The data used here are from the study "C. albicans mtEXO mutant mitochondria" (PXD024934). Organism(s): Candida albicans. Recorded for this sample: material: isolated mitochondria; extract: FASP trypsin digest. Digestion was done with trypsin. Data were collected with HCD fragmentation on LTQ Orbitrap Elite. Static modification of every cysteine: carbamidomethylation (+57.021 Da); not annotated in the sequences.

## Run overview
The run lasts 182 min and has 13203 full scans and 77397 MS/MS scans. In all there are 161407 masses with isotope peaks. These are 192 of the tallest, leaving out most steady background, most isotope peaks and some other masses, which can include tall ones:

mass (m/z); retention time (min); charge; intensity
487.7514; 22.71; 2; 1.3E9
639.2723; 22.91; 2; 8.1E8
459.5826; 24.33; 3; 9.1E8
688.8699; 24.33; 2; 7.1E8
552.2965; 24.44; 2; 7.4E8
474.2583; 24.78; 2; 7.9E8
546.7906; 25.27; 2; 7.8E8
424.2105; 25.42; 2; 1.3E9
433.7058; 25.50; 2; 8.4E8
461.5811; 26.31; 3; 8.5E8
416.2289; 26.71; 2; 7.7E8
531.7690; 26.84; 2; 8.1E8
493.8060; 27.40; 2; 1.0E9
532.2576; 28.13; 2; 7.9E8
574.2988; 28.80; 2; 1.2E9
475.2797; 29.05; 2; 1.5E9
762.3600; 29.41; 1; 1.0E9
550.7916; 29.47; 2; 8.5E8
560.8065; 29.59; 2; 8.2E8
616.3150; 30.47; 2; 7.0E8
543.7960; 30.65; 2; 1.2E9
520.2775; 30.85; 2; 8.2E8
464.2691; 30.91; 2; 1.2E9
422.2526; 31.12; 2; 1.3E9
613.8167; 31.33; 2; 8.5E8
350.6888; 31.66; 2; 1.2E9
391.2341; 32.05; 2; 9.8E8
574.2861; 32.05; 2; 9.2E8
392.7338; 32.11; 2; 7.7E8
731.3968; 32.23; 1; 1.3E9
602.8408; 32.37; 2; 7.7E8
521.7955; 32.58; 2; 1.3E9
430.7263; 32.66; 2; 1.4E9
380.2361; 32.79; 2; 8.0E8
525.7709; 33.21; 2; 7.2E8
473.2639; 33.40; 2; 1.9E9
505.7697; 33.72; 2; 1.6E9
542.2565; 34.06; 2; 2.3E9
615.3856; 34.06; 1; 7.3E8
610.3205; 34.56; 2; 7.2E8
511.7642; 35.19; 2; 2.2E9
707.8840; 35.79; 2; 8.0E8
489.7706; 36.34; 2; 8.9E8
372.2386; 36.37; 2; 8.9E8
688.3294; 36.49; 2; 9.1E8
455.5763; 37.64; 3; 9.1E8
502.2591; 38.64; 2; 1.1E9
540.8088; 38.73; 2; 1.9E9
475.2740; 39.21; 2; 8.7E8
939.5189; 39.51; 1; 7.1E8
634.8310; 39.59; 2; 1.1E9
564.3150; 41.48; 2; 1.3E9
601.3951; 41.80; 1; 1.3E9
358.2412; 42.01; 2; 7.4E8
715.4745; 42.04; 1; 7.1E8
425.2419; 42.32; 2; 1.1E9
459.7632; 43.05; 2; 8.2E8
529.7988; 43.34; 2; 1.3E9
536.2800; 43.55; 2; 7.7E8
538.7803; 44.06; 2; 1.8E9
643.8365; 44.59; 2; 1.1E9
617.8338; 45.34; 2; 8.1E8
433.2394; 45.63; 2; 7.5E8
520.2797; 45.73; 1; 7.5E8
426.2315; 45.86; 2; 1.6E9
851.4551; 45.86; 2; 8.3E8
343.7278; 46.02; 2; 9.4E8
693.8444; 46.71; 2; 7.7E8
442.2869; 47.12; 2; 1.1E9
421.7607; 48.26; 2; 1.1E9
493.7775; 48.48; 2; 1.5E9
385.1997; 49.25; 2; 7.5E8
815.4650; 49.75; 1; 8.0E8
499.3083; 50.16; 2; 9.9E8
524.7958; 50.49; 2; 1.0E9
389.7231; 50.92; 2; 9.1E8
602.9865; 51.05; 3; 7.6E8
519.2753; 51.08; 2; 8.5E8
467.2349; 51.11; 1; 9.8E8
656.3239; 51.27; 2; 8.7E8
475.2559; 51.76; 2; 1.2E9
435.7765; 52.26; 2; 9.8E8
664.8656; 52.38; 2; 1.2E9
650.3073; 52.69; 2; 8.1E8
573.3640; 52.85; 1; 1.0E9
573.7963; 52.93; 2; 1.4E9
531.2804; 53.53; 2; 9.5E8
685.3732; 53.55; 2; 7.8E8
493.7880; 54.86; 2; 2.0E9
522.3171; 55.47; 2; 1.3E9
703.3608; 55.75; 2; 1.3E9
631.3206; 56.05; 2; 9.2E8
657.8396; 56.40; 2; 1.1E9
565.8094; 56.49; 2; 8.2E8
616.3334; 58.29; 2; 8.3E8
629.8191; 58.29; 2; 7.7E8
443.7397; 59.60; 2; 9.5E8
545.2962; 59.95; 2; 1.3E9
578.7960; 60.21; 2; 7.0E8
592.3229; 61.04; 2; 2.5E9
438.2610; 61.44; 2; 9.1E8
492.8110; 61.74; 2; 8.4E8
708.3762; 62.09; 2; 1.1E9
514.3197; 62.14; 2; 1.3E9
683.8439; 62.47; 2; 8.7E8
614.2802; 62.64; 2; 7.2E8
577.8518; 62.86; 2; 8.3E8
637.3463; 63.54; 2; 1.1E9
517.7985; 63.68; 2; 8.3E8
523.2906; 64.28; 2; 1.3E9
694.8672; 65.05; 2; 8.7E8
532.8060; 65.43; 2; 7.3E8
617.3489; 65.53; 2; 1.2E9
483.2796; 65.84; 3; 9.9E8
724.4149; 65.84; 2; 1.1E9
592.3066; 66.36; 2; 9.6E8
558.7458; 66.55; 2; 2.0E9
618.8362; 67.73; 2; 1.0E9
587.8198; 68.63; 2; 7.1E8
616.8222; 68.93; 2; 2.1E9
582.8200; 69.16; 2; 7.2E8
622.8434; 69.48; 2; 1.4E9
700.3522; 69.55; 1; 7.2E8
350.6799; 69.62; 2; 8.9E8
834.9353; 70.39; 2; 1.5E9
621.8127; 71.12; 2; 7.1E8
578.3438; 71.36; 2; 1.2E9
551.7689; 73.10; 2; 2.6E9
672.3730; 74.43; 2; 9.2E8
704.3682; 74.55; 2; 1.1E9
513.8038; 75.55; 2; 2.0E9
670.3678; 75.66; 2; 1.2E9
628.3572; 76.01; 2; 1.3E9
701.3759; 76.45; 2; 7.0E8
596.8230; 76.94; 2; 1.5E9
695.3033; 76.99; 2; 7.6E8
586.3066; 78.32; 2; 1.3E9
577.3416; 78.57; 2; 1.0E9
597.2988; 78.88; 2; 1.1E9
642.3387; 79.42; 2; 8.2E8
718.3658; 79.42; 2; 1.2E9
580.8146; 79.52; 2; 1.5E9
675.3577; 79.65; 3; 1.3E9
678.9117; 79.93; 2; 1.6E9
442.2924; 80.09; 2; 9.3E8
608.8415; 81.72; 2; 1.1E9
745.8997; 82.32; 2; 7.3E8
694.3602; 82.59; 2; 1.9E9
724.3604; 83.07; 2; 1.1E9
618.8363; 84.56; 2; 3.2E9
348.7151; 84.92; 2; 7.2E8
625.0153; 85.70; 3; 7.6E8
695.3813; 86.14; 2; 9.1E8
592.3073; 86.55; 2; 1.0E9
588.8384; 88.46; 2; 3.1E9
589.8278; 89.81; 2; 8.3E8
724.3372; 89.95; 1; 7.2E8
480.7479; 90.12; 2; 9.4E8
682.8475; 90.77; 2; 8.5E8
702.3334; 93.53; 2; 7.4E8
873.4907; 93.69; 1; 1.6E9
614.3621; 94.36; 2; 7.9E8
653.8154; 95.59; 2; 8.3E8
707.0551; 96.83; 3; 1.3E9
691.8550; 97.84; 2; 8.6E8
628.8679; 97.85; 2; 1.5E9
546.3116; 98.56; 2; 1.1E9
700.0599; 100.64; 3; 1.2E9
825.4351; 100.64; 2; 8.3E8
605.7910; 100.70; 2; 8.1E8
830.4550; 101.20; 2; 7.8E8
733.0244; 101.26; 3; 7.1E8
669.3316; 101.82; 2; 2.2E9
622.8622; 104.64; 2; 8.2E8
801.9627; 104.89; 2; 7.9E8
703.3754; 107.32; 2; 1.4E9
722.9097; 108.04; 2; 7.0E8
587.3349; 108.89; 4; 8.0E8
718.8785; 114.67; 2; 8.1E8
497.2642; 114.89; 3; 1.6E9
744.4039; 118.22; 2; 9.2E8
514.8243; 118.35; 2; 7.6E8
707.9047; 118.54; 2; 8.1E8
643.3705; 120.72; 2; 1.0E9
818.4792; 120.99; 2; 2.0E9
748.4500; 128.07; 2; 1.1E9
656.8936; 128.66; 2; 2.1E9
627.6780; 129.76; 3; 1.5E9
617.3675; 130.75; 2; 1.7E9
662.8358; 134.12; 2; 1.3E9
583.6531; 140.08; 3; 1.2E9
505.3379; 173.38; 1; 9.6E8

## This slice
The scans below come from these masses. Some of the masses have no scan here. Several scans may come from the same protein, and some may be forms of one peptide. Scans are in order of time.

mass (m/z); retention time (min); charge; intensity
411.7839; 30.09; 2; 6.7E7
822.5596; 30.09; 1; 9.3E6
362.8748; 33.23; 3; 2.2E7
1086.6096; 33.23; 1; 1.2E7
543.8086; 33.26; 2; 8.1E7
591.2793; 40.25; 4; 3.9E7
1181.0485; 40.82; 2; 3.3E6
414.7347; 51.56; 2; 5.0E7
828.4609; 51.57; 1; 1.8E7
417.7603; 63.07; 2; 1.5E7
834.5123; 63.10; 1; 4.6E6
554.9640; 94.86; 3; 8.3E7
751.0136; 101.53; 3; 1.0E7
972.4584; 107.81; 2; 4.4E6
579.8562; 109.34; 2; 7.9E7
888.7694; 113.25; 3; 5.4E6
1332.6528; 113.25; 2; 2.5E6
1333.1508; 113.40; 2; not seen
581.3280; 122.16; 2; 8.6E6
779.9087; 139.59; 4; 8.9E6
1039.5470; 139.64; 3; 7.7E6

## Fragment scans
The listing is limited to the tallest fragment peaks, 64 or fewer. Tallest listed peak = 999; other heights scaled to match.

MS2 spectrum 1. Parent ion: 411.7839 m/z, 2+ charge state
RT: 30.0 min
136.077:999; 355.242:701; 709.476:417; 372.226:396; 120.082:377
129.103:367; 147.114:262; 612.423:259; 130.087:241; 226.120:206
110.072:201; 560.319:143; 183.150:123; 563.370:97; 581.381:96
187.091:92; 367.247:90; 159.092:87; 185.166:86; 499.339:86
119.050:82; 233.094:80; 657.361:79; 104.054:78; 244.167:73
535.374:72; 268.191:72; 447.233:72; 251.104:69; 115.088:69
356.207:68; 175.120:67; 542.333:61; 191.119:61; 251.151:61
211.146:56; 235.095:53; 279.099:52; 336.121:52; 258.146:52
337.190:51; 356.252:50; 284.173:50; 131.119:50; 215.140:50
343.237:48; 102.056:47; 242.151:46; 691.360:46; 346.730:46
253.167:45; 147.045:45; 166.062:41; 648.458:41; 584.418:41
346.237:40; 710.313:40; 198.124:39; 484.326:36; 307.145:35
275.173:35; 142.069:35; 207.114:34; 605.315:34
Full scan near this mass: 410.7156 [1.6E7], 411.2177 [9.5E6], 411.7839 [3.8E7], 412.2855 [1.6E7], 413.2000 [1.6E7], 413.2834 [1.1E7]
Putative peptide: LPLRPVK
ID confidence: confident
Source protein: Mitochondrial 54S ribosomal protein MRP49 (CAALFM_C702120CA, Q5AH35)
What each peak is: y(1)-H2O (129.103), y(1)-NH3 (130.087), y(1) (147.114), a(2) (183.150), b(2) (211.146), y(3) (343.237), y(6)-NH3^2 (346.730), y(6)^2 (355.242), int(PLR) (367.247), y(4) (499.339), int(PLRPV) (563.370), y(5) (612.423), y(6) (709.476)

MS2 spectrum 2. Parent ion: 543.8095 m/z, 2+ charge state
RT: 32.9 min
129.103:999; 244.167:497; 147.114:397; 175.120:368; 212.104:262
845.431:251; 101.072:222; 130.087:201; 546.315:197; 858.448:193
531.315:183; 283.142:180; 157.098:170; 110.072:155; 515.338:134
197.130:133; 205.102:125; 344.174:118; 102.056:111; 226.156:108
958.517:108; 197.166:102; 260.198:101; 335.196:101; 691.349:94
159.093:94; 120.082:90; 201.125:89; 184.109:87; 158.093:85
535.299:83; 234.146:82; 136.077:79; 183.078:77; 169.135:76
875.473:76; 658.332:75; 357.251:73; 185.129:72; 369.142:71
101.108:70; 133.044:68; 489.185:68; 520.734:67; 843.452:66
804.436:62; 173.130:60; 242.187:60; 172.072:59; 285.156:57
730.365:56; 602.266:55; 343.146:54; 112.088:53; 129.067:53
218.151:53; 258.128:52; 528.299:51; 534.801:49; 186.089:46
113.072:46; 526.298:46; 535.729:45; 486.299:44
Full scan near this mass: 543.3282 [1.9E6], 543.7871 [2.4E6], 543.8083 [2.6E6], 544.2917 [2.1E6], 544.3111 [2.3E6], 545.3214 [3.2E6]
Putative peptide: KLTEEELPK
ID confidence: confident
Source protein: Mitochondrial 54S ribosomal protein MRP49 (CAALFM_C702120CA, Q5AH35)
What each peak is: a(1) (101.108), imm E (102.056), y(1)-H2O (129.103), y(1)-NH3 (130.087), y(1) (147.114), y(2)-H2O (226.156), b(2) (242.187), y(2) (244.167), y(3) (357.251), y(4) (486.299), int(TEEE) (489.185), parent-H2O^2 (534.801), parent-NH3^2 (535.299), b(6) (730.365), b(7) (843.452), y(7) (845.431), y(8) (958.517)

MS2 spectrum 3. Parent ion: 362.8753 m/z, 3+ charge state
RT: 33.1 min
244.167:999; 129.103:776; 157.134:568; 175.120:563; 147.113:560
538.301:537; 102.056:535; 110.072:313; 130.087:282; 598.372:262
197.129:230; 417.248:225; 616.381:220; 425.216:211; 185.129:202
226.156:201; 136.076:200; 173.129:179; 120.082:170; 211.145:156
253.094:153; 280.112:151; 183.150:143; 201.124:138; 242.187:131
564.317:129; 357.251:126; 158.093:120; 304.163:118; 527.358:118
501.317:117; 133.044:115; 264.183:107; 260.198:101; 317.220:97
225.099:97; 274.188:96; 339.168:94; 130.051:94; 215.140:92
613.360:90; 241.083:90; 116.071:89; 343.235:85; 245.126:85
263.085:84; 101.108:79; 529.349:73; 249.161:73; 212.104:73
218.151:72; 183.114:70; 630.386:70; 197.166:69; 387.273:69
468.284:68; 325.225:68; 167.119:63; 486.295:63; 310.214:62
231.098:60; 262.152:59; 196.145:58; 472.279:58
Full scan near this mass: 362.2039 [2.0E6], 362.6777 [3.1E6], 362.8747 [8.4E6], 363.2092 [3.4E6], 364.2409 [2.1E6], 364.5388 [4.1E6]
Same neutral mass as scan 2, in a different charge state and at about the same time. The peaks in common include scan 2's b(2), y(1), y(2), y(3) and y(4).
Putative peptide: KLTEEELPK
ID confidence: confident
Source protein: Mitochondrial 54S ribosomal protein MRP49 (CAALFM_C702120CA, Q5AH35)
What each peak is: a(1) (101.108), imm E (102.056), y(1)-H2O (129.103), y(1)-NH3 (130.087), y(1) (147.113), y(2)-H2O (226.156), b(2) (242.187), y(2) (244.167), b(3)-H2O (325.225), b(3) (343.235), y(3) (357.251), y(4)-H2O (468.284), b(4) (472.279), y(4) (486.295)

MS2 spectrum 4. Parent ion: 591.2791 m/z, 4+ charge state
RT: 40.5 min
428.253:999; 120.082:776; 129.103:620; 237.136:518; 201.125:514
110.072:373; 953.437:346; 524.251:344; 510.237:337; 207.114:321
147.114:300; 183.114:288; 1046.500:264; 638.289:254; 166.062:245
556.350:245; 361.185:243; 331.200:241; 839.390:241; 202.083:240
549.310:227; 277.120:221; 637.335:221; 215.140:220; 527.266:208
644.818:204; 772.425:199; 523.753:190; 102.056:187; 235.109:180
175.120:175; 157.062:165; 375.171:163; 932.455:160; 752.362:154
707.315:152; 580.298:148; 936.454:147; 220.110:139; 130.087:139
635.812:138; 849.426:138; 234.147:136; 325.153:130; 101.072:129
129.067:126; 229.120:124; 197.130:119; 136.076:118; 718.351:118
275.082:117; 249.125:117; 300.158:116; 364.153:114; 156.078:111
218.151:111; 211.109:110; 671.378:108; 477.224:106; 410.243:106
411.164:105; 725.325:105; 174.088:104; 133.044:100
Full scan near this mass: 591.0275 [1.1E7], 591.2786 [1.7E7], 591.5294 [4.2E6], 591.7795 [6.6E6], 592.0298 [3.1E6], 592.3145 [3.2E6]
Putative peptide: VHGTDQSNSFEINCTDKPPSK picked at isotope +1
ID confidence: confident
Source protein: Mitochondrial 54S ribosomal protein MRP49 (CAALFM_C702120CA, Q5AH35)
What each peak is: imm Q (101.072), imm E (102.056), imm H (110.072), imm F (120.082), y(1)-H2O (129.103), y(1)-NH3 (130.087), imm C(cam) (133.044), y(1) (147.114), int(SN-CO) (174.088), int(SN) (202.083), int(SF-CO) (207.114), y(2) (234.147), int(SF) (235.109), b(2) (237.136), int(FE-CO) (249.125), int(NC) (275.082), int(FE) (277.120), y(3) (331.200), int(SFE) (364.153), y(4)-H2O (410.243), int(HGTD) (411.164), y(4) (428.253), b(5) (510.237), y(9)^2 (523.753), y(9)^2+i (524.251), y(5) (556.350), y(10)^2 (580.298), y(11)-H2O^2 (635.812), b(6) (638.289), y(11)^2 (644.818), y(6) (671.378), b(7)-H2O (707.315), y(12)^2 (718.351), b(7) (725.325), y(7) (772.425), y(8) (932.455), y(9) (1046.500)

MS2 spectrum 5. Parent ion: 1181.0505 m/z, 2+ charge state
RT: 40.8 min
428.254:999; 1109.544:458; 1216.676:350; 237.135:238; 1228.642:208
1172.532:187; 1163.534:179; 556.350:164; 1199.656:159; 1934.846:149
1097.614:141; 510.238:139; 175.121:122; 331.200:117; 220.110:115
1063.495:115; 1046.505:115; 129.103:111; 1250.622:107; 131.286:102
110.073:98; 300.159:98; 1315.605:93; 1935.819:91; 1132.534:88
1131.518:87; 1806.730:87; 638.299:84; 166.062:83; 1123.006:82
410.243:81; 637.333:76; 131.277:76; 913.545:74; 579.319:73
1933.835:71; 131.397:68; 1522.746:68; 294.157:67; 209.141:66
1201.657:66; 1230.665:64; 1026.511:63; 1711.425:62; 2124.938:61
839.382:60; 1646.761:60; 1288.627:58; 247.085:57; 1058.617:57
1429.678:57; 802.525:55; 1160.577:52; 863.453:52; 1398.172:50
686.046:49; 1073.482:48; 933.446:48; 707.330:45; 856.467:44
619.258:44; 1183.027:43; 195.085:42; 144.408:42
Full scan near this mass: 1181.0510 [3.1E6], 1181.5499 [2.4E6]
Putative peptide: VHGTDQSNSFEINCTDKPPSK
ID confidence: confident
Source protein: Mitochondrial 54S ribosomal protein MRP49 (CAALFM_C702120CA, Q5AH35)
What each peak is: imm H (110.073), y(1)-H2O (129.103), a(2) (209.141), b(2) (237.135), b(3) (294.157), y(3) (331.200), y(4)-H2O (410.243), y(4) (428.254), b(5) (510.238), y(5) (556.350), b(6) (638.299), b(7)-H2O (707.330), b(8) (839.382), y(9) (1046.505), b(10) (1073.482), y(20)-NH3^2 (1123.006), y(20)^2 (1131.518), parent-NH3^2 (1172.532), y(11) (1288.627), b(12) (1315.605), y(13) (1522.746), b(17) (1933.835), b(17)+i (1934.846), y(19) (2124.938)

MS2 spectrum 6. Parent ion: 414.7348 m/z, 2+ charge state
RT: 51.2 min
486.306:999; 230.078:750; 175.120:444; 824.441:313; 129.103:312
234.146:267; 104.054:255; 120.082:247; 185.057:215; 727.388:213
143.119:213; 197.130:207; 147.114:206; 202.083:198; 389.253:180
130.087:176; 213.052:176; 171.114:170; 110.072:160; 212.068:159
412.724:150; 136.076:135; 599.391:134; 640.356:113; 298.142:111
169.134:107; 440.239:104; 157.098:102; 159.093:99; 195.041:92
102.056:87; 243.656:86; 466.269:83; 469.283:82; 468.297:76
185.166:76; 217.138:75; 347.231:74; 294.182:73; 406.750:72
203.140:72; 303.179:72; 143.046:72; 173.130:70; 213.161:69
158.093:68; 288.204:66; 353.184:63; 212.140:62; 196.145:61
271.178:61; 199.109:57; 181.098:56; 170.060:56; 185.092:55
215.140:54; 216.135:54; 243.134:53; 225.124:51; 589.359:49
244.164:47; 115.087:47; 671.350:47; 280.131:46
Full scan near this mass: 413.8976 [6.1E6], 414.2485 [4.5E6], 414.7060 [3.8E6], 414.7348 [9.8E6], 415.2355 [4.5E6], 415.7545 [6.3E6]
Putative peptide: DNLPTLR
ID confidence: confident
Source protein: Mitochondrial 54S ribosomal protein MRP49 (CAALFM_C702120CA, Q5AH35)
What each peak is: y(1)-NH3 (158.093), y(1) (175.120), a(2) (202.083), b(2)-H2O (212.068), b(2)-NH3 (213.052), b(2) (230.078), y(4)^2 (243.656), y(2)-NH3 (271.178), y(2) (288.204), y(3) (389.253), y(4)-H2O (468.297), y(4)-NH3 (469.283), y(4) (486.306), y(5) (599.391)
Looks chimeric with: IGIMPSSIHQR (3+), giving b(2) (171.114), y(2) (303.179), y(3) (440.239), y(5) (640.356), y(6) (727.388), y(7) (824.441)

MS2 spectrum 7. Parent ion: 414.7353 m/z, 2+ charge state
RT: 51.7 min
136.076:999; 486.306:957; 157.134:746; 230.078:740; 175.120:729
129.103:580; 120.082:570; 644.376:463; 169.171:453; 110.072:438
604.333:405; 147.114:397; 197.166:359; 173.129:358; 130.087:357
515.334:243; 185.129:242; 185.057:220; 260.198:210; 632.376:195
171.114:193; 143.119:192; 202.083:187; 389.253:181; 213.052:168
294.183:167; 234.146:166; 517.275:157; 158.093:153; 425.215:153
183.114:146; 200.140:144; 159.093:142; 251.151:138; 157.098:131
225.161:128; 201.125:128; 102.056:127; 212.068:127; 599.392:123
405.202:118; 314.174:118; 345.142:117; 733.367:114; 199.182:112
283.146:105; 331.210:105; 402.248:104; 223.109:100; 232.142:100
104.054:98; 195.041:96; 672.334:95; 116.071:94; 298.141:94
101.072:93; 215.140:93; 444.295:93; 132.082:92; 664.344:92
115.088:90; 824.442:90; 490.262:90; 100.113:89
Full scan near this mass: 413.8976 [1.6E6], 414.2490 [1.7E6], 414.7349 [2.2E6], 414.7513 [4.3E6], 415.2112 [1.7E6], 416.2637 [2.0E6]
Same precursor as scan 6. The peaks in common include scan 6's b(2), y(1), y(3), y(4) and y(5).
Putative peptide: DNLPTLR
ID confidence: fairly confident
Source protein: Mitochondrial 54S ribosomal protein MRP49 (CAALFM_C702120CA, Q5AH35)
What each peak is: y(1)-NH3 (158.093), y(1) (175.120), a(2) (202.083), b(2)-H2O (212.068), b(2)-NH3 (213.052), b(2) (230.078), y(3) (389.253), y(4) (486.306), y(5) (599.392)

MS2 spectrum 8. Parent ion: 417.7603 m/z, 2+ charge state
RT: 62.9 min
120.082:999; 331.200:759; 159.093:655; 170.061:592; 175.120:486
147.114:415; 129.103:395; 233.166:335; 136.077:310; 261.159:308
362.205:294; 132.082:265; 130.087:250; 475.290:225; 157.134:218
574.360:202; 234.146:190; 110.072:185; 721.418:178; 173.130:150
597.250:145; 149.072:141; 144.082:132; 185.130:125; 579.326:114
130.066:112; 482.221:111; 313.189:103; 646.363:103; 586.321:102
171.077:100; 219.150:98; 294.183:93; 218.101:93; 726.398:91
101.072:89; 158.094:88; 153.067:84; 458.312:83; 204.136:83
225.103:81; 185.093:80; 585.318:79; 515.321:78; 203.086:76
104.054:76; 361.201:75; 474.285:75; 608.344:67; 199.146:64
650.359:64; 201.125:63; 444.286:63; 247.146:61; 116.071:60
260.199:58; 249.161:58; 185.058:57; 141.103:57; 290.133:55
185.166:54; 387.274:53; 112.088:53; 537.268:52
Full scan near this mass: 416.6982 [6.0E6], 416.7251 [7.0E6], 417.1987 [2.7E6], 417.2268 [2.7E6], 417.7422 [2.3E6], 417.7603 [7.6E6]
Putative peptide: IFVLTGGK
ID confidence: confident
Source protein: Acyl-coenzyme A diphosphatase SCS3 (SCS3, A0A1D8PM16)
What each peak is: imm F (120.082), y(1)-H2O (129.103), y(1)-NH3 (130.087), y(1) (147.114), y(2) (204.136), a(2) (233.166), b(2) (261.159), y(4) (362.205), y(5) (475.290), b(5) (574.360), y(7) (721.418)

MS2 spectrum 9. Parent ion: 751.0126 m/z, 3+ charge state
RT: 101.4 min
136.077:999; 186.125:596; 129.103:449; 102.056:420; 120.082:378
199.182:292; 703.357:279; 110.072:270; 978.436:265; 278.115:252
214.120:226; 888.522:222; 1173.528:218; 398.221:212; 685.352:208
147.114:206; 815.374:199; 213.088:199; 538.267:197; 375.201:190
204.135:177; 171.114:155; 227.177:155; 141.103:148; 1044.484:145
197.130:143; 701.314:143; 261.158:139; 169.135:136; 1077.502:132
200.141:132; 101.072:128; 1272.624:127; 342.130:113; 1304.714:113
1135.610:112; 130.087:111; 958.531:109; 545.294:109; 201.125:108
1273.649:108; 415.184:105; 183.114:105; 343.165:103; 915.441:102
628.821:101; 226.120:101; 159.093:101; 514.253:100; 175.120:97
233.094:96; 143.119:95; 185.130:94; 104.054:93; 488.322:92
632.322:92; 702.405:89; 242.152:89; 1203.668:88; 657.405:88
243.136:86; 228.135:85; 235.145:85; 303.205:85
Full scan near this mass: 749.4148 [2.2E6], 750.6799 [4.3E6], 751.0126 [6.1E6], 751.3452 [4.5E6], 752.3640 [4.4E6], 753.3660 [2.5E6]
Putative peptide: FIHFSAPDEEVYNYYNNK picked at isotope +1
ID confidence: confident
Source protein: Acyl-coenzyme A diphosphatase SCS3 (SCS3, A0A1D8PM16)
What each peak is: imm E (102.056), imm H (110.072), imm F (120.082), y(1)-H2O (129.103), y(1)-NH3 (130.087), imm Y (136.077), y(1) (147.114), int(PD) (213.088), int(YN) (278.115), int(PDE) (342.130), y(3) (375.201), b(3) (398.221), y(4) (538.267), b(4) (545.294), b(5) (632.322), b(6)-H2O (685.352), b(6) (703.357), y(6) (815.374), b(8) (915.441), y(7) (978.436), b(9) (1044.484), y(8) (1077.502), b(10) (1173.528)

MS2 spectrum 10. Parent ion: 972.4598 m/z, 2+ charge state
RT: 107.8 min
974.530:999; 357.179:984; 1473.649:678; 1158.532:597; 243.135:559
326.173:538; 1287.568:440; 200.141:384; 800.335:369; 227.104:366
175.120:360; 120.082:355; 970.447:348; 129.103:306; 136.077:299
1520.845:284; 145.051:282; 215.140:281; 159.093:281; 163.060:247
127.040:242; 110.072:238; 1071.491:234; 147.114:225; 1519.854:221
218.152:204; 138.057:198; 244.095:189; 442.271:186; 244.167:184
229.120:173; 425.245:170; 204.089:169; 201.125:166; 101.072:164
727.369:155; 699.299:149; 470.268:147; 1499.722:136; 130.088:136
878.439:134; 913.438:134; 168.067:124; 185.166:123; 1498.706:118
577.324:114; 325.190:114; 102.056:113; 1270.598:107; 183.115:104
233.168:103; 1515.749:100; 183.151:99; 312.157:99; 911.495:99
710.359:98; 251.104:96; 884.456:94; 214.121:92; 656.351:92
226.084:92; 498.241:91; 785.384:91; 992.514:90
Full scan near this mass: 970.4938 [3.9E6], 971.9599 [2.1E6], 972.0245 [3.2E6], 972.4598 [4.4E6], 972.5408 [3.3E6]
Putative peptide: LENIWESTGITSYNCR picked at isotope +1
ID confidence: confident
Source protein: Acyl-coenzyme A diphosphatase SCS3 (SCS3, A0A1D8PM16)
What each peak is: imm E (102.056), imm Y (136.077), imm W (159.093), y(1) (175.120), a(2) (215.140), b(2) (243.135), b(3) (357.179), a(4) (442.271), b(4) (470.268), b(5) (656.351), y(5) (699.299), b(6) (785.384), y(6) (800.335), y(7) (913.438), y(8) (970.447), y(9) (1071.491), y(10) (1158.532), y(11) (1287.568), y(12) (1473.649)

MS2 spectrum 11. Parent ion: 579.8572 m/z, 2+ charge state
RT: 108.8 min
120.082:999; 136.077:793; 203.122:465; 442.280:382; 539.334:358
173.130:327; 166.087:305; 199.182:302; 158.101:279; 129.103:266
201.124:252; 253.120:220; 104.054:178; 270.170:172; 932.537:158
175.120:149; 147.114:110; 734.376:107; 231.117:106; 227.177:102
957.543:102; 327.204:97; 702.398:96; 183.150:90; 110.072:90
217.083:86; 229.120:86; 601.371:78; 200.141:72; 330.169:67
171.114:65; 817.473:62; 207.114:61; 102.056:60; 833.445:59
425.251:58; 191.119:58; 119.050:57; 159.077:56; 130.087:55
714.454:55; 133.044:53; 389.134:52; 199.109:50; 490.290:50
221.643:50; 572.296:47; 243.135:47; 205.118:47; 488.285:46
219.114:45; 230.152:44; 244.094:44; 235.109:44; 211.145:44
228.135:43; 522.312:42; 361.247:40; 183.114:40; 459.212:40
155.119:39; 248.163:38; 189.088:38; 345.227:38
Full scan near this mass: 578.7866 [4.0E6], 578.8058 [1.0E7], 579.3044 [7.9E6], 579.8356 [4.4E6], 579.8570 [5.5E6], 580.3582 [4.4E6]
Putative peptide: ILSELIEITK
ID confidence: fairly confident
Source protein: Mitochondrial 54S ribosomal protein MRP49 (CAALFM_C702120CA, Q5AH35)
What each peak is: imm E (102.056), y(1)-H2O (129.103), y(1)-NH3 (130.087), y(1) (147.114), a(2) (199.182), b(2) (227.177), y(2)-H2O (230.152), y(2) (248.163), y(3) (361.247), y(4) (490.290), y(8) (932.537)

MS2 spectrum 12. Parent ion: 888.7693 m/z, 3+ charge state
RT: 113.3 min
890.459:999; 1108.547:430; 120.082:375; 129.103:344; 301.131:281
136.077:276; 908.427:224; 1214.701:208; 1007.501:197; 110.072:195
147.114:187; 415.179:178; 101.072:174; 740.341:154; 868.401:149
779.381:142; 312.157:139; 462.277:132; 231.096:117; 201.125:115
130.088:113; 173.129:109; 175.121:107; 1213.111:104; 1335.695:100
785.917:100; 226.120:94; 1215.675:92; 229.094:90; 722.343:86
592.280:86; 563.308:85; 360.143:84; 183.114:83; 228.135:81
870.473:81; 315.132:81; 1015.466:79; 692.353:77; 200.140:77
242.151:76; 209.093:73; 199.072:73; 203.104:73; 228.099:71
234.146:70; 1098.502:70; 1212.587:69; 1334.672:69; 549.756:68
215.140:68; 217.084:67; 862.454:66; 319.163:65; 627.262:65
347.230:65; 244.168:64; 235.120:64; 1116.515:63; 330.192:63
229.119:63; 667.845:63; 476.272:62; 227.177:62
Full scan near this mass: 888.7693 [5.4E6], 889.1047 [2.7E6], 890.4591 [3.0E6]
Putative peptide: YHNPDIQFTVNNITVESESELSK
ID confidence: confident
Source protein: Mitochondrial 54S ribosomal protein MRP49 (CAALFM_C702120CA, Q5AH35)
What each peak is: imm Q (101.072), imm H (110.072), imm F (120.082), y(1)-H2O (129.103), y(1)-NH3 (130.088), imm Y (136.077), y(1) (147.114), int(TV-CO) (173.129), int(TV-H2O) (183.114), int(ES-H2O) (199.072), int(NI-CO) (200.140), int(TV) (201.125), int(IT) (215.140), int(ES) (217.084), int(NI) (228.135), int(NN) (229.094), int(DI) (229.119), y(2) (234.146), int(IQ) (242.151), b(2) (301.131), y(3) (347.230), b(3) (415.179), y(4) (476.272), b(9)-H2O^2 (549.756), y(5) (563.308), b(5) (627.262), y(6) (692.353), b(12)^2 (722.343), b(6) (740.341), y(7) (779.381), b(7) (868.401), y(8) (908.427), y(9) (1007.501), b(8) (1015.466), b(9)-H2O (1098.502), y(10) (1108.547), b(9) (1116.515)

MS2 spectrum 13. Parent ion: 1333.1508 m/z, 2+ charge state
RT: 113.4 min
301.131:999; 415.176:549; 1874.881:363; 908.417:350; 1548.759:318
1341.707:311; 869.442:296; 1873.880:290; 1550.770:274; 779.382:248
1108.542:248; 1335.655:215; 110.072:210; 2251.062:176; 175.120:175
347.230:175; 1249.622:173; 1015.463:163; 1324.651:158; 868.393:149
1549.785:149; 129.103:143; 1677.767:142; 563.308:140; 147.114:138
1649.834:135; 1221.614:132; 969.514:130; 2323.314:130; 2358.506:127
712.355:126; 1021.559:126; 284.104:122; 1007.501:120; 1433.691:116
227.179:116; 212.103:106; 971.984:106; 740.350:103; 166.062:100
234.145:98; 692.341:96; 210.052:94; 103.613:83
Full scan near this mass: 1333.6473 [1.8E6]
Putative peptide: YHNPDIQFTVNNITVESESELSK picked at isotope +1
ID confidence: confident
Source protein: Mitochondrial 54S ribosomal protein MRP49 (CAALFM_C702120CA, Q5AH35)
What each peak is: imm H (110.072), y(1)-H2O (129.103), y(1) (147.114), int(NP) (212.103), y(2) (234.145), b(2) (301.131), y(3) (347.230), b(3) (415.176), y(5) (563.308), y(6) (692.341), b(6) (740.350), y(7) (779.382), b(7) (868.393), y(8) (908.417), y(9) (1007.501), b(8) (1015.463), y(10) (1108.542), y(11) (1221.614), y(12) (1335.655), y(14) (1548.759), y(15) (1649.834)

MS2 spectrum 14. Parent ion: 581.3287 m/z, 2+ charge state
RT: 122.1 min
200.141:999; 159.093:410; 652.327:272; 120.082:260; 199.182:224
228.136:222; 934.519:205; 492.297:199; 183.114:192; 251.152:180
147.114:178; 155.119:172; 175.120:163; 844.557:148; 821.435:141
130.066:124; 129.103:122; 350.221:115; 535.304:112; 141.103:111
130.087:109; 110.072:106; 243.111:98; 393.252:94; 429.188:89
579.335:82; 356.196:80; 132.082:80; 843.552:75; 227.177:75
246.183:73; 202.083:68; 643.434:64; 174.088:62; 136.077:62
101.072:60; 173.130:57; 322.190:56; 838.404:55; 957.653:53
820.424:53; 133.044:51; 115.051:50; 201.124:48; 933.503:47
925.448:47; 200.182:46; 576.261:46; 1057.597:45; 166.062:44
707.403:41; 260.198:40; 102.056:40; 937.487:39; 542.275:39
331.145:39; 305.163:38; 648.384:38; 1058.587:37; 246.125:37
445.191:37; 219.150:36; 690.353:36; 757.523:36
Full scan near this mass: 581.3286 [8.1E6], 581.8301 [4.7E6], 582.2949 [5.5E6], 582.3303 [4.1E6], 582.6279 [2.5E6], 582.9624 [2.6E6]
Putative peptide: NILNQWFVK
ID confidence: confident
Source protein: Acyl-coenzyme A diphosphatase SCS3 (SCS3, A0A1D8PM16)
What each peak is: imm Q (101.072), imm F (120.082), y(1)-H2O (129.103), y(1)-NH3 (130.087), y(1) (147.114), imm W (159.093), a(2) (200.141), b(2) (228.136), y(2) (246.183), int(LNQ) (356.196), y(3) (393.252), int(NQW) (429.188), int(LNQW) (542.275), int(NQWF) (576.261), y(4) (579.335), y(6) (821.435), y(7) (934.519)
Looks chimeric with: LHVANLGDSWCGLFR (3+), giving y(1) (175.120), b(2) (251.152), y(2) (322.190), b(3) (350.221), y(4) (492.297), b(5) (535.304), b(6) (648.384), y(5) (652.327), y(6) (838.404)

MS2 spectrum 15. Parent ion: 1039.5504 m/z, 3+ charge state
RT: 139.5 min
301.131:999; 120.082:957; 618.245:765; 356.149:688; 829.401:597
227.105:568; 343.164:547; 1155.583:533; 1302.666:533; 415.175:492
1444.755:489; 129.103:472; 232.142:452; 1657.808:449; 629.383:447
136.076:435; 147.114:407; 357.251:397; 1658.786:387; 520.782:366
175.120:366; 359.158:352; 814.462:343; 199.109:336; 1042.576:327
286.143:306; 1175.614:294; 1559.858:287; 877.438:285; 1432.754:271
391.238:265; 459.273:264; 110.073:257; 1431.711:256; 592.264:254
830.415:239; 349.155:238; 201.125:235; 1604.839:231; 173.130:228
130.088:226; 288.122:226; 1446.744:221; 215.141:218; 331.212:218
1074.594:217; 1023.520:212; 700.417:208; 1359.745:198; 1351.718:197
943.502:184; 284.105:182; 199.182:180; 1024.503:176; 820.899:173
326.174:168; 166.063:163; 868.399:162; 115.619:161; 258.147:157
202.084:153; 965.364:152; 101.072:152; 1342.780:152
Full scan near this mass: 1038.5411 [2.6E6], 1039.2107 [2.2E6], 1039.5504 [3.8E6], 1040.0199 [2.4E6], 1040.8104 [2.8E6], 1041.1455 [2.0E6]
Putative peptide: YHNPDIQFTVNNITVESESELSKLPLK picked at isotope +1
ID confidence: leaning
Alternatives: YHNPDIQFTVN(deam)NITVESESELSKLPLK - doubtful; YHNPDIQFTVNN(deam)ITVESESELSKLPLK - doubtful
The extra dalton could be deamidation or an isotope peak.
Source protein: Mitochondrial 54S ribosomal protein MRP49 (CAALFM_C702120CA, Q5AH35)
What each peak is (first sequence): imm Q (101.072), imm H (110.073), imm F (120.082), y(1)-H2O (129.103), y(1)-NH3 (130.088), imm Y (136.076), y(1) (147.114), b(2) (301.131), int(PDI) (326.174), y(3) (357.251), b(3) (415.175), b(14)-NH3^2 (820.899), b(14)^2 (829.401), b(7) (868.399), y(12) (1359.745), y(14) (1559.858), b(14) (1657.808)

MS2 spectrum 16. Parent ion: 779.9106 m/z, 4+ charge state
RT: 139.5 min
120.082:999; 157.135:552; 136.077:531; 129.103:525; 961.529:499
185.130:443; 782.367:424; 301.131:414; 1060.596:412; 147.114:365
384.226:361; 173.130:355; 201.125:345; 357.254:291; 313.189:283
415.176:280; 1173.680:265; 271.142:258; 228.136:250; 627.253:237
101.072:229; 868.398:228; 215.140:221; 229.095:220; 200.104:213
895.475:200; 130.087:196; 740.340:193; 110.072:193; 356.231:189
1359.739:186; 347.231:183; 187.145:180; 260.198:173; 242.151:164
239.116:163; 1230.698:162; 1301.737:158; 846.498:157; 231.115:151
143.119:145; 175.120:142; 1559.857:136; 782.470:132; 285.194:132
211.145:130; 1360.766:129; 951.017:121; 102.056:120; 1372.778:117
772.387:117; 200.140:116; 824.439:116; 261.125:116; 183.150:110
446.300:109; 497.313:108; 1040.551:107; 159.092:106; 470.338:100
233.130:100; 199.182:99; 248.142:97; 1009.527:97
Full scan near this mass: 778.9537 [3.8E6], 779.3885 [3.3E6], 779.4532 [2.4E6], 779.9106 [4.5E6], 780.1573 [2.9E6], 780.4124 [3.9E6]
Putative peptide: YHNPDIQFTVNNITVESESELSKLPLK picked at isotope +1
ID confidence: confident
Source protein: Mitochondrial 54S ribosomal protein MRP49 (CAALFM_C702120CA, Q5AH35)
What each peak is: imm Q (101.072), imm E (102.056), imm H (110.072), imm F (120.082), y(1)-H2O (129.103), y(1)-NH3 (130.087), imm Y (136.077), y(1) (147.114), y(2) (260.198), b(2) (301.131), y(3) (357.254), b(3) (415.176), y(4) (470.338), b(5) (627.253), b(6) (740.340), b(7) (868.398), y(17)^2 (951.017), y(11) (1230.698), y(12) (1359.739), y(14) (1559.857)

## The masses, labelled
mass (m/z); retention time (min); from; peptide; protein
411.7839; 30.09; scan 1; LPLRPVK; Mitochondrial 54S ribosomal protein MRP49 (Q5AH35)
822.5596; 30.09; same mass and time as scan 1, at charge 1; LPLRPVK; Mitochondrial 54S ribosomal protein MRP49 (Q5AH35)
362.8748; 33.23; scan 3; KLTEEELPK; Mitochondrial 54S ribosomal protein MRP49 (Q5AH35)
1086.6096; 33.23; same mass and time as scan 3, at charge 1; KLTEEELPK; Mitochondrial 54S ribosomal protein MRP49 (Q5AH35)
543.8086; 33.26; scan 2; KLTEEELPK; Mitochondrial 54S ribosomal protein MRP49 (Q5AH35)
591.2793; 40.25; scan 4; VHGTDQSNSFEINCTDKPPSK picked at isotope +1; Mitochondrial 54S ribosomal protein MRP49 (Q5AH35)
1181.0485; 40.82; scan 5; VHGTDQSNSFEINCTDKPPSK; Mitochondrial 54S ribosomal protein MRP49 (Q5AH35)
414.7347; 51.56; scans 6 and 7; DNLPTLR; Mitochondrial 54S ribosomal protein MRP49 (Q5AH35)
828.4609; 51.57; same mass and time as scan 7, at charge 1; DNLPTLR; Mitochondrial 54S ribosomal protein MRP49 (Q5AH35)
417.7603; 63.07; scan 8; IFVLTGGK; SCS3
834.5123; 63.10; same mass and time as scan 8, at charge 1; IFVLTGGK; SCS3
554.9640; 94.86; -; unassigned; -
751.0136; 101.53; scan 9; FIHFSAPDEEVYNYYNNK picked at isotope +1; SCS3
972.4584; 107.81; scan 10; LENIWESTGITSYNCR picked at isotope +1; SCS3
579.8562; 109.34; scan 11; ILSELIEITK; Mitochondrial 54S ribosomal protein MRP49 (Q5AH35)
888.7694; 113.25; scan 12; YHNPDIQFTVNNITVESESELSK; Mitochondrial 54S ribosomal protein MRP49 (Q5AH35)
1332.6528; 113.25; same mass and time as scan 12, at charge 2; YHNPDIQFTVNNITVESESELSK; Mitochondrial 54S ribosomal protein MRP49 (Q5AH35)
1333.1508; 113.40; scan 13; YHNPDIQFTVNNITVESESELSK picked at isotope +1; Mitochondrial 54S ribosomal protein MRP49 (Q5AH35)
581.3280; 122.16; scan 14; NILNQWFVK; SCS3
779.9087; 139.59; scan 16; YHNPDIQFTVNNITVESESELSKLPLK picked at isotope +1; Mitochondrial 54S ribosomal protein MRP49 (Q5AH35)
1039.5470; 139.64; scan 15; YHNPDIQFTVNNITVESESELSKLPLK picked at isotope +1 (uncertain); Mitochondrial 54S ribosomal protein MRP49 (Q5AH35)

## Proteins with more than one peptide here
- Scans 1, 2, 3, 4, 5, 6, 7, 11, 12, 13, 15 and 16: 7 peptides of Mitochondrial 54S ribosomal protein MRP49 (CAALFM_C702120CA, Q5AH35). These scans cover residues 69-102, 105-135 and 138-153 of its 153 residues.
- Scans 8, 9, 10 and 14: 4 peptides of Acyl-coenzyme A diphosphatase SCS3 (SCS3, A0A1D8PM16). These scans cover residues 34-51, 53-61, 139-146 and 172-187 of its 320 residues.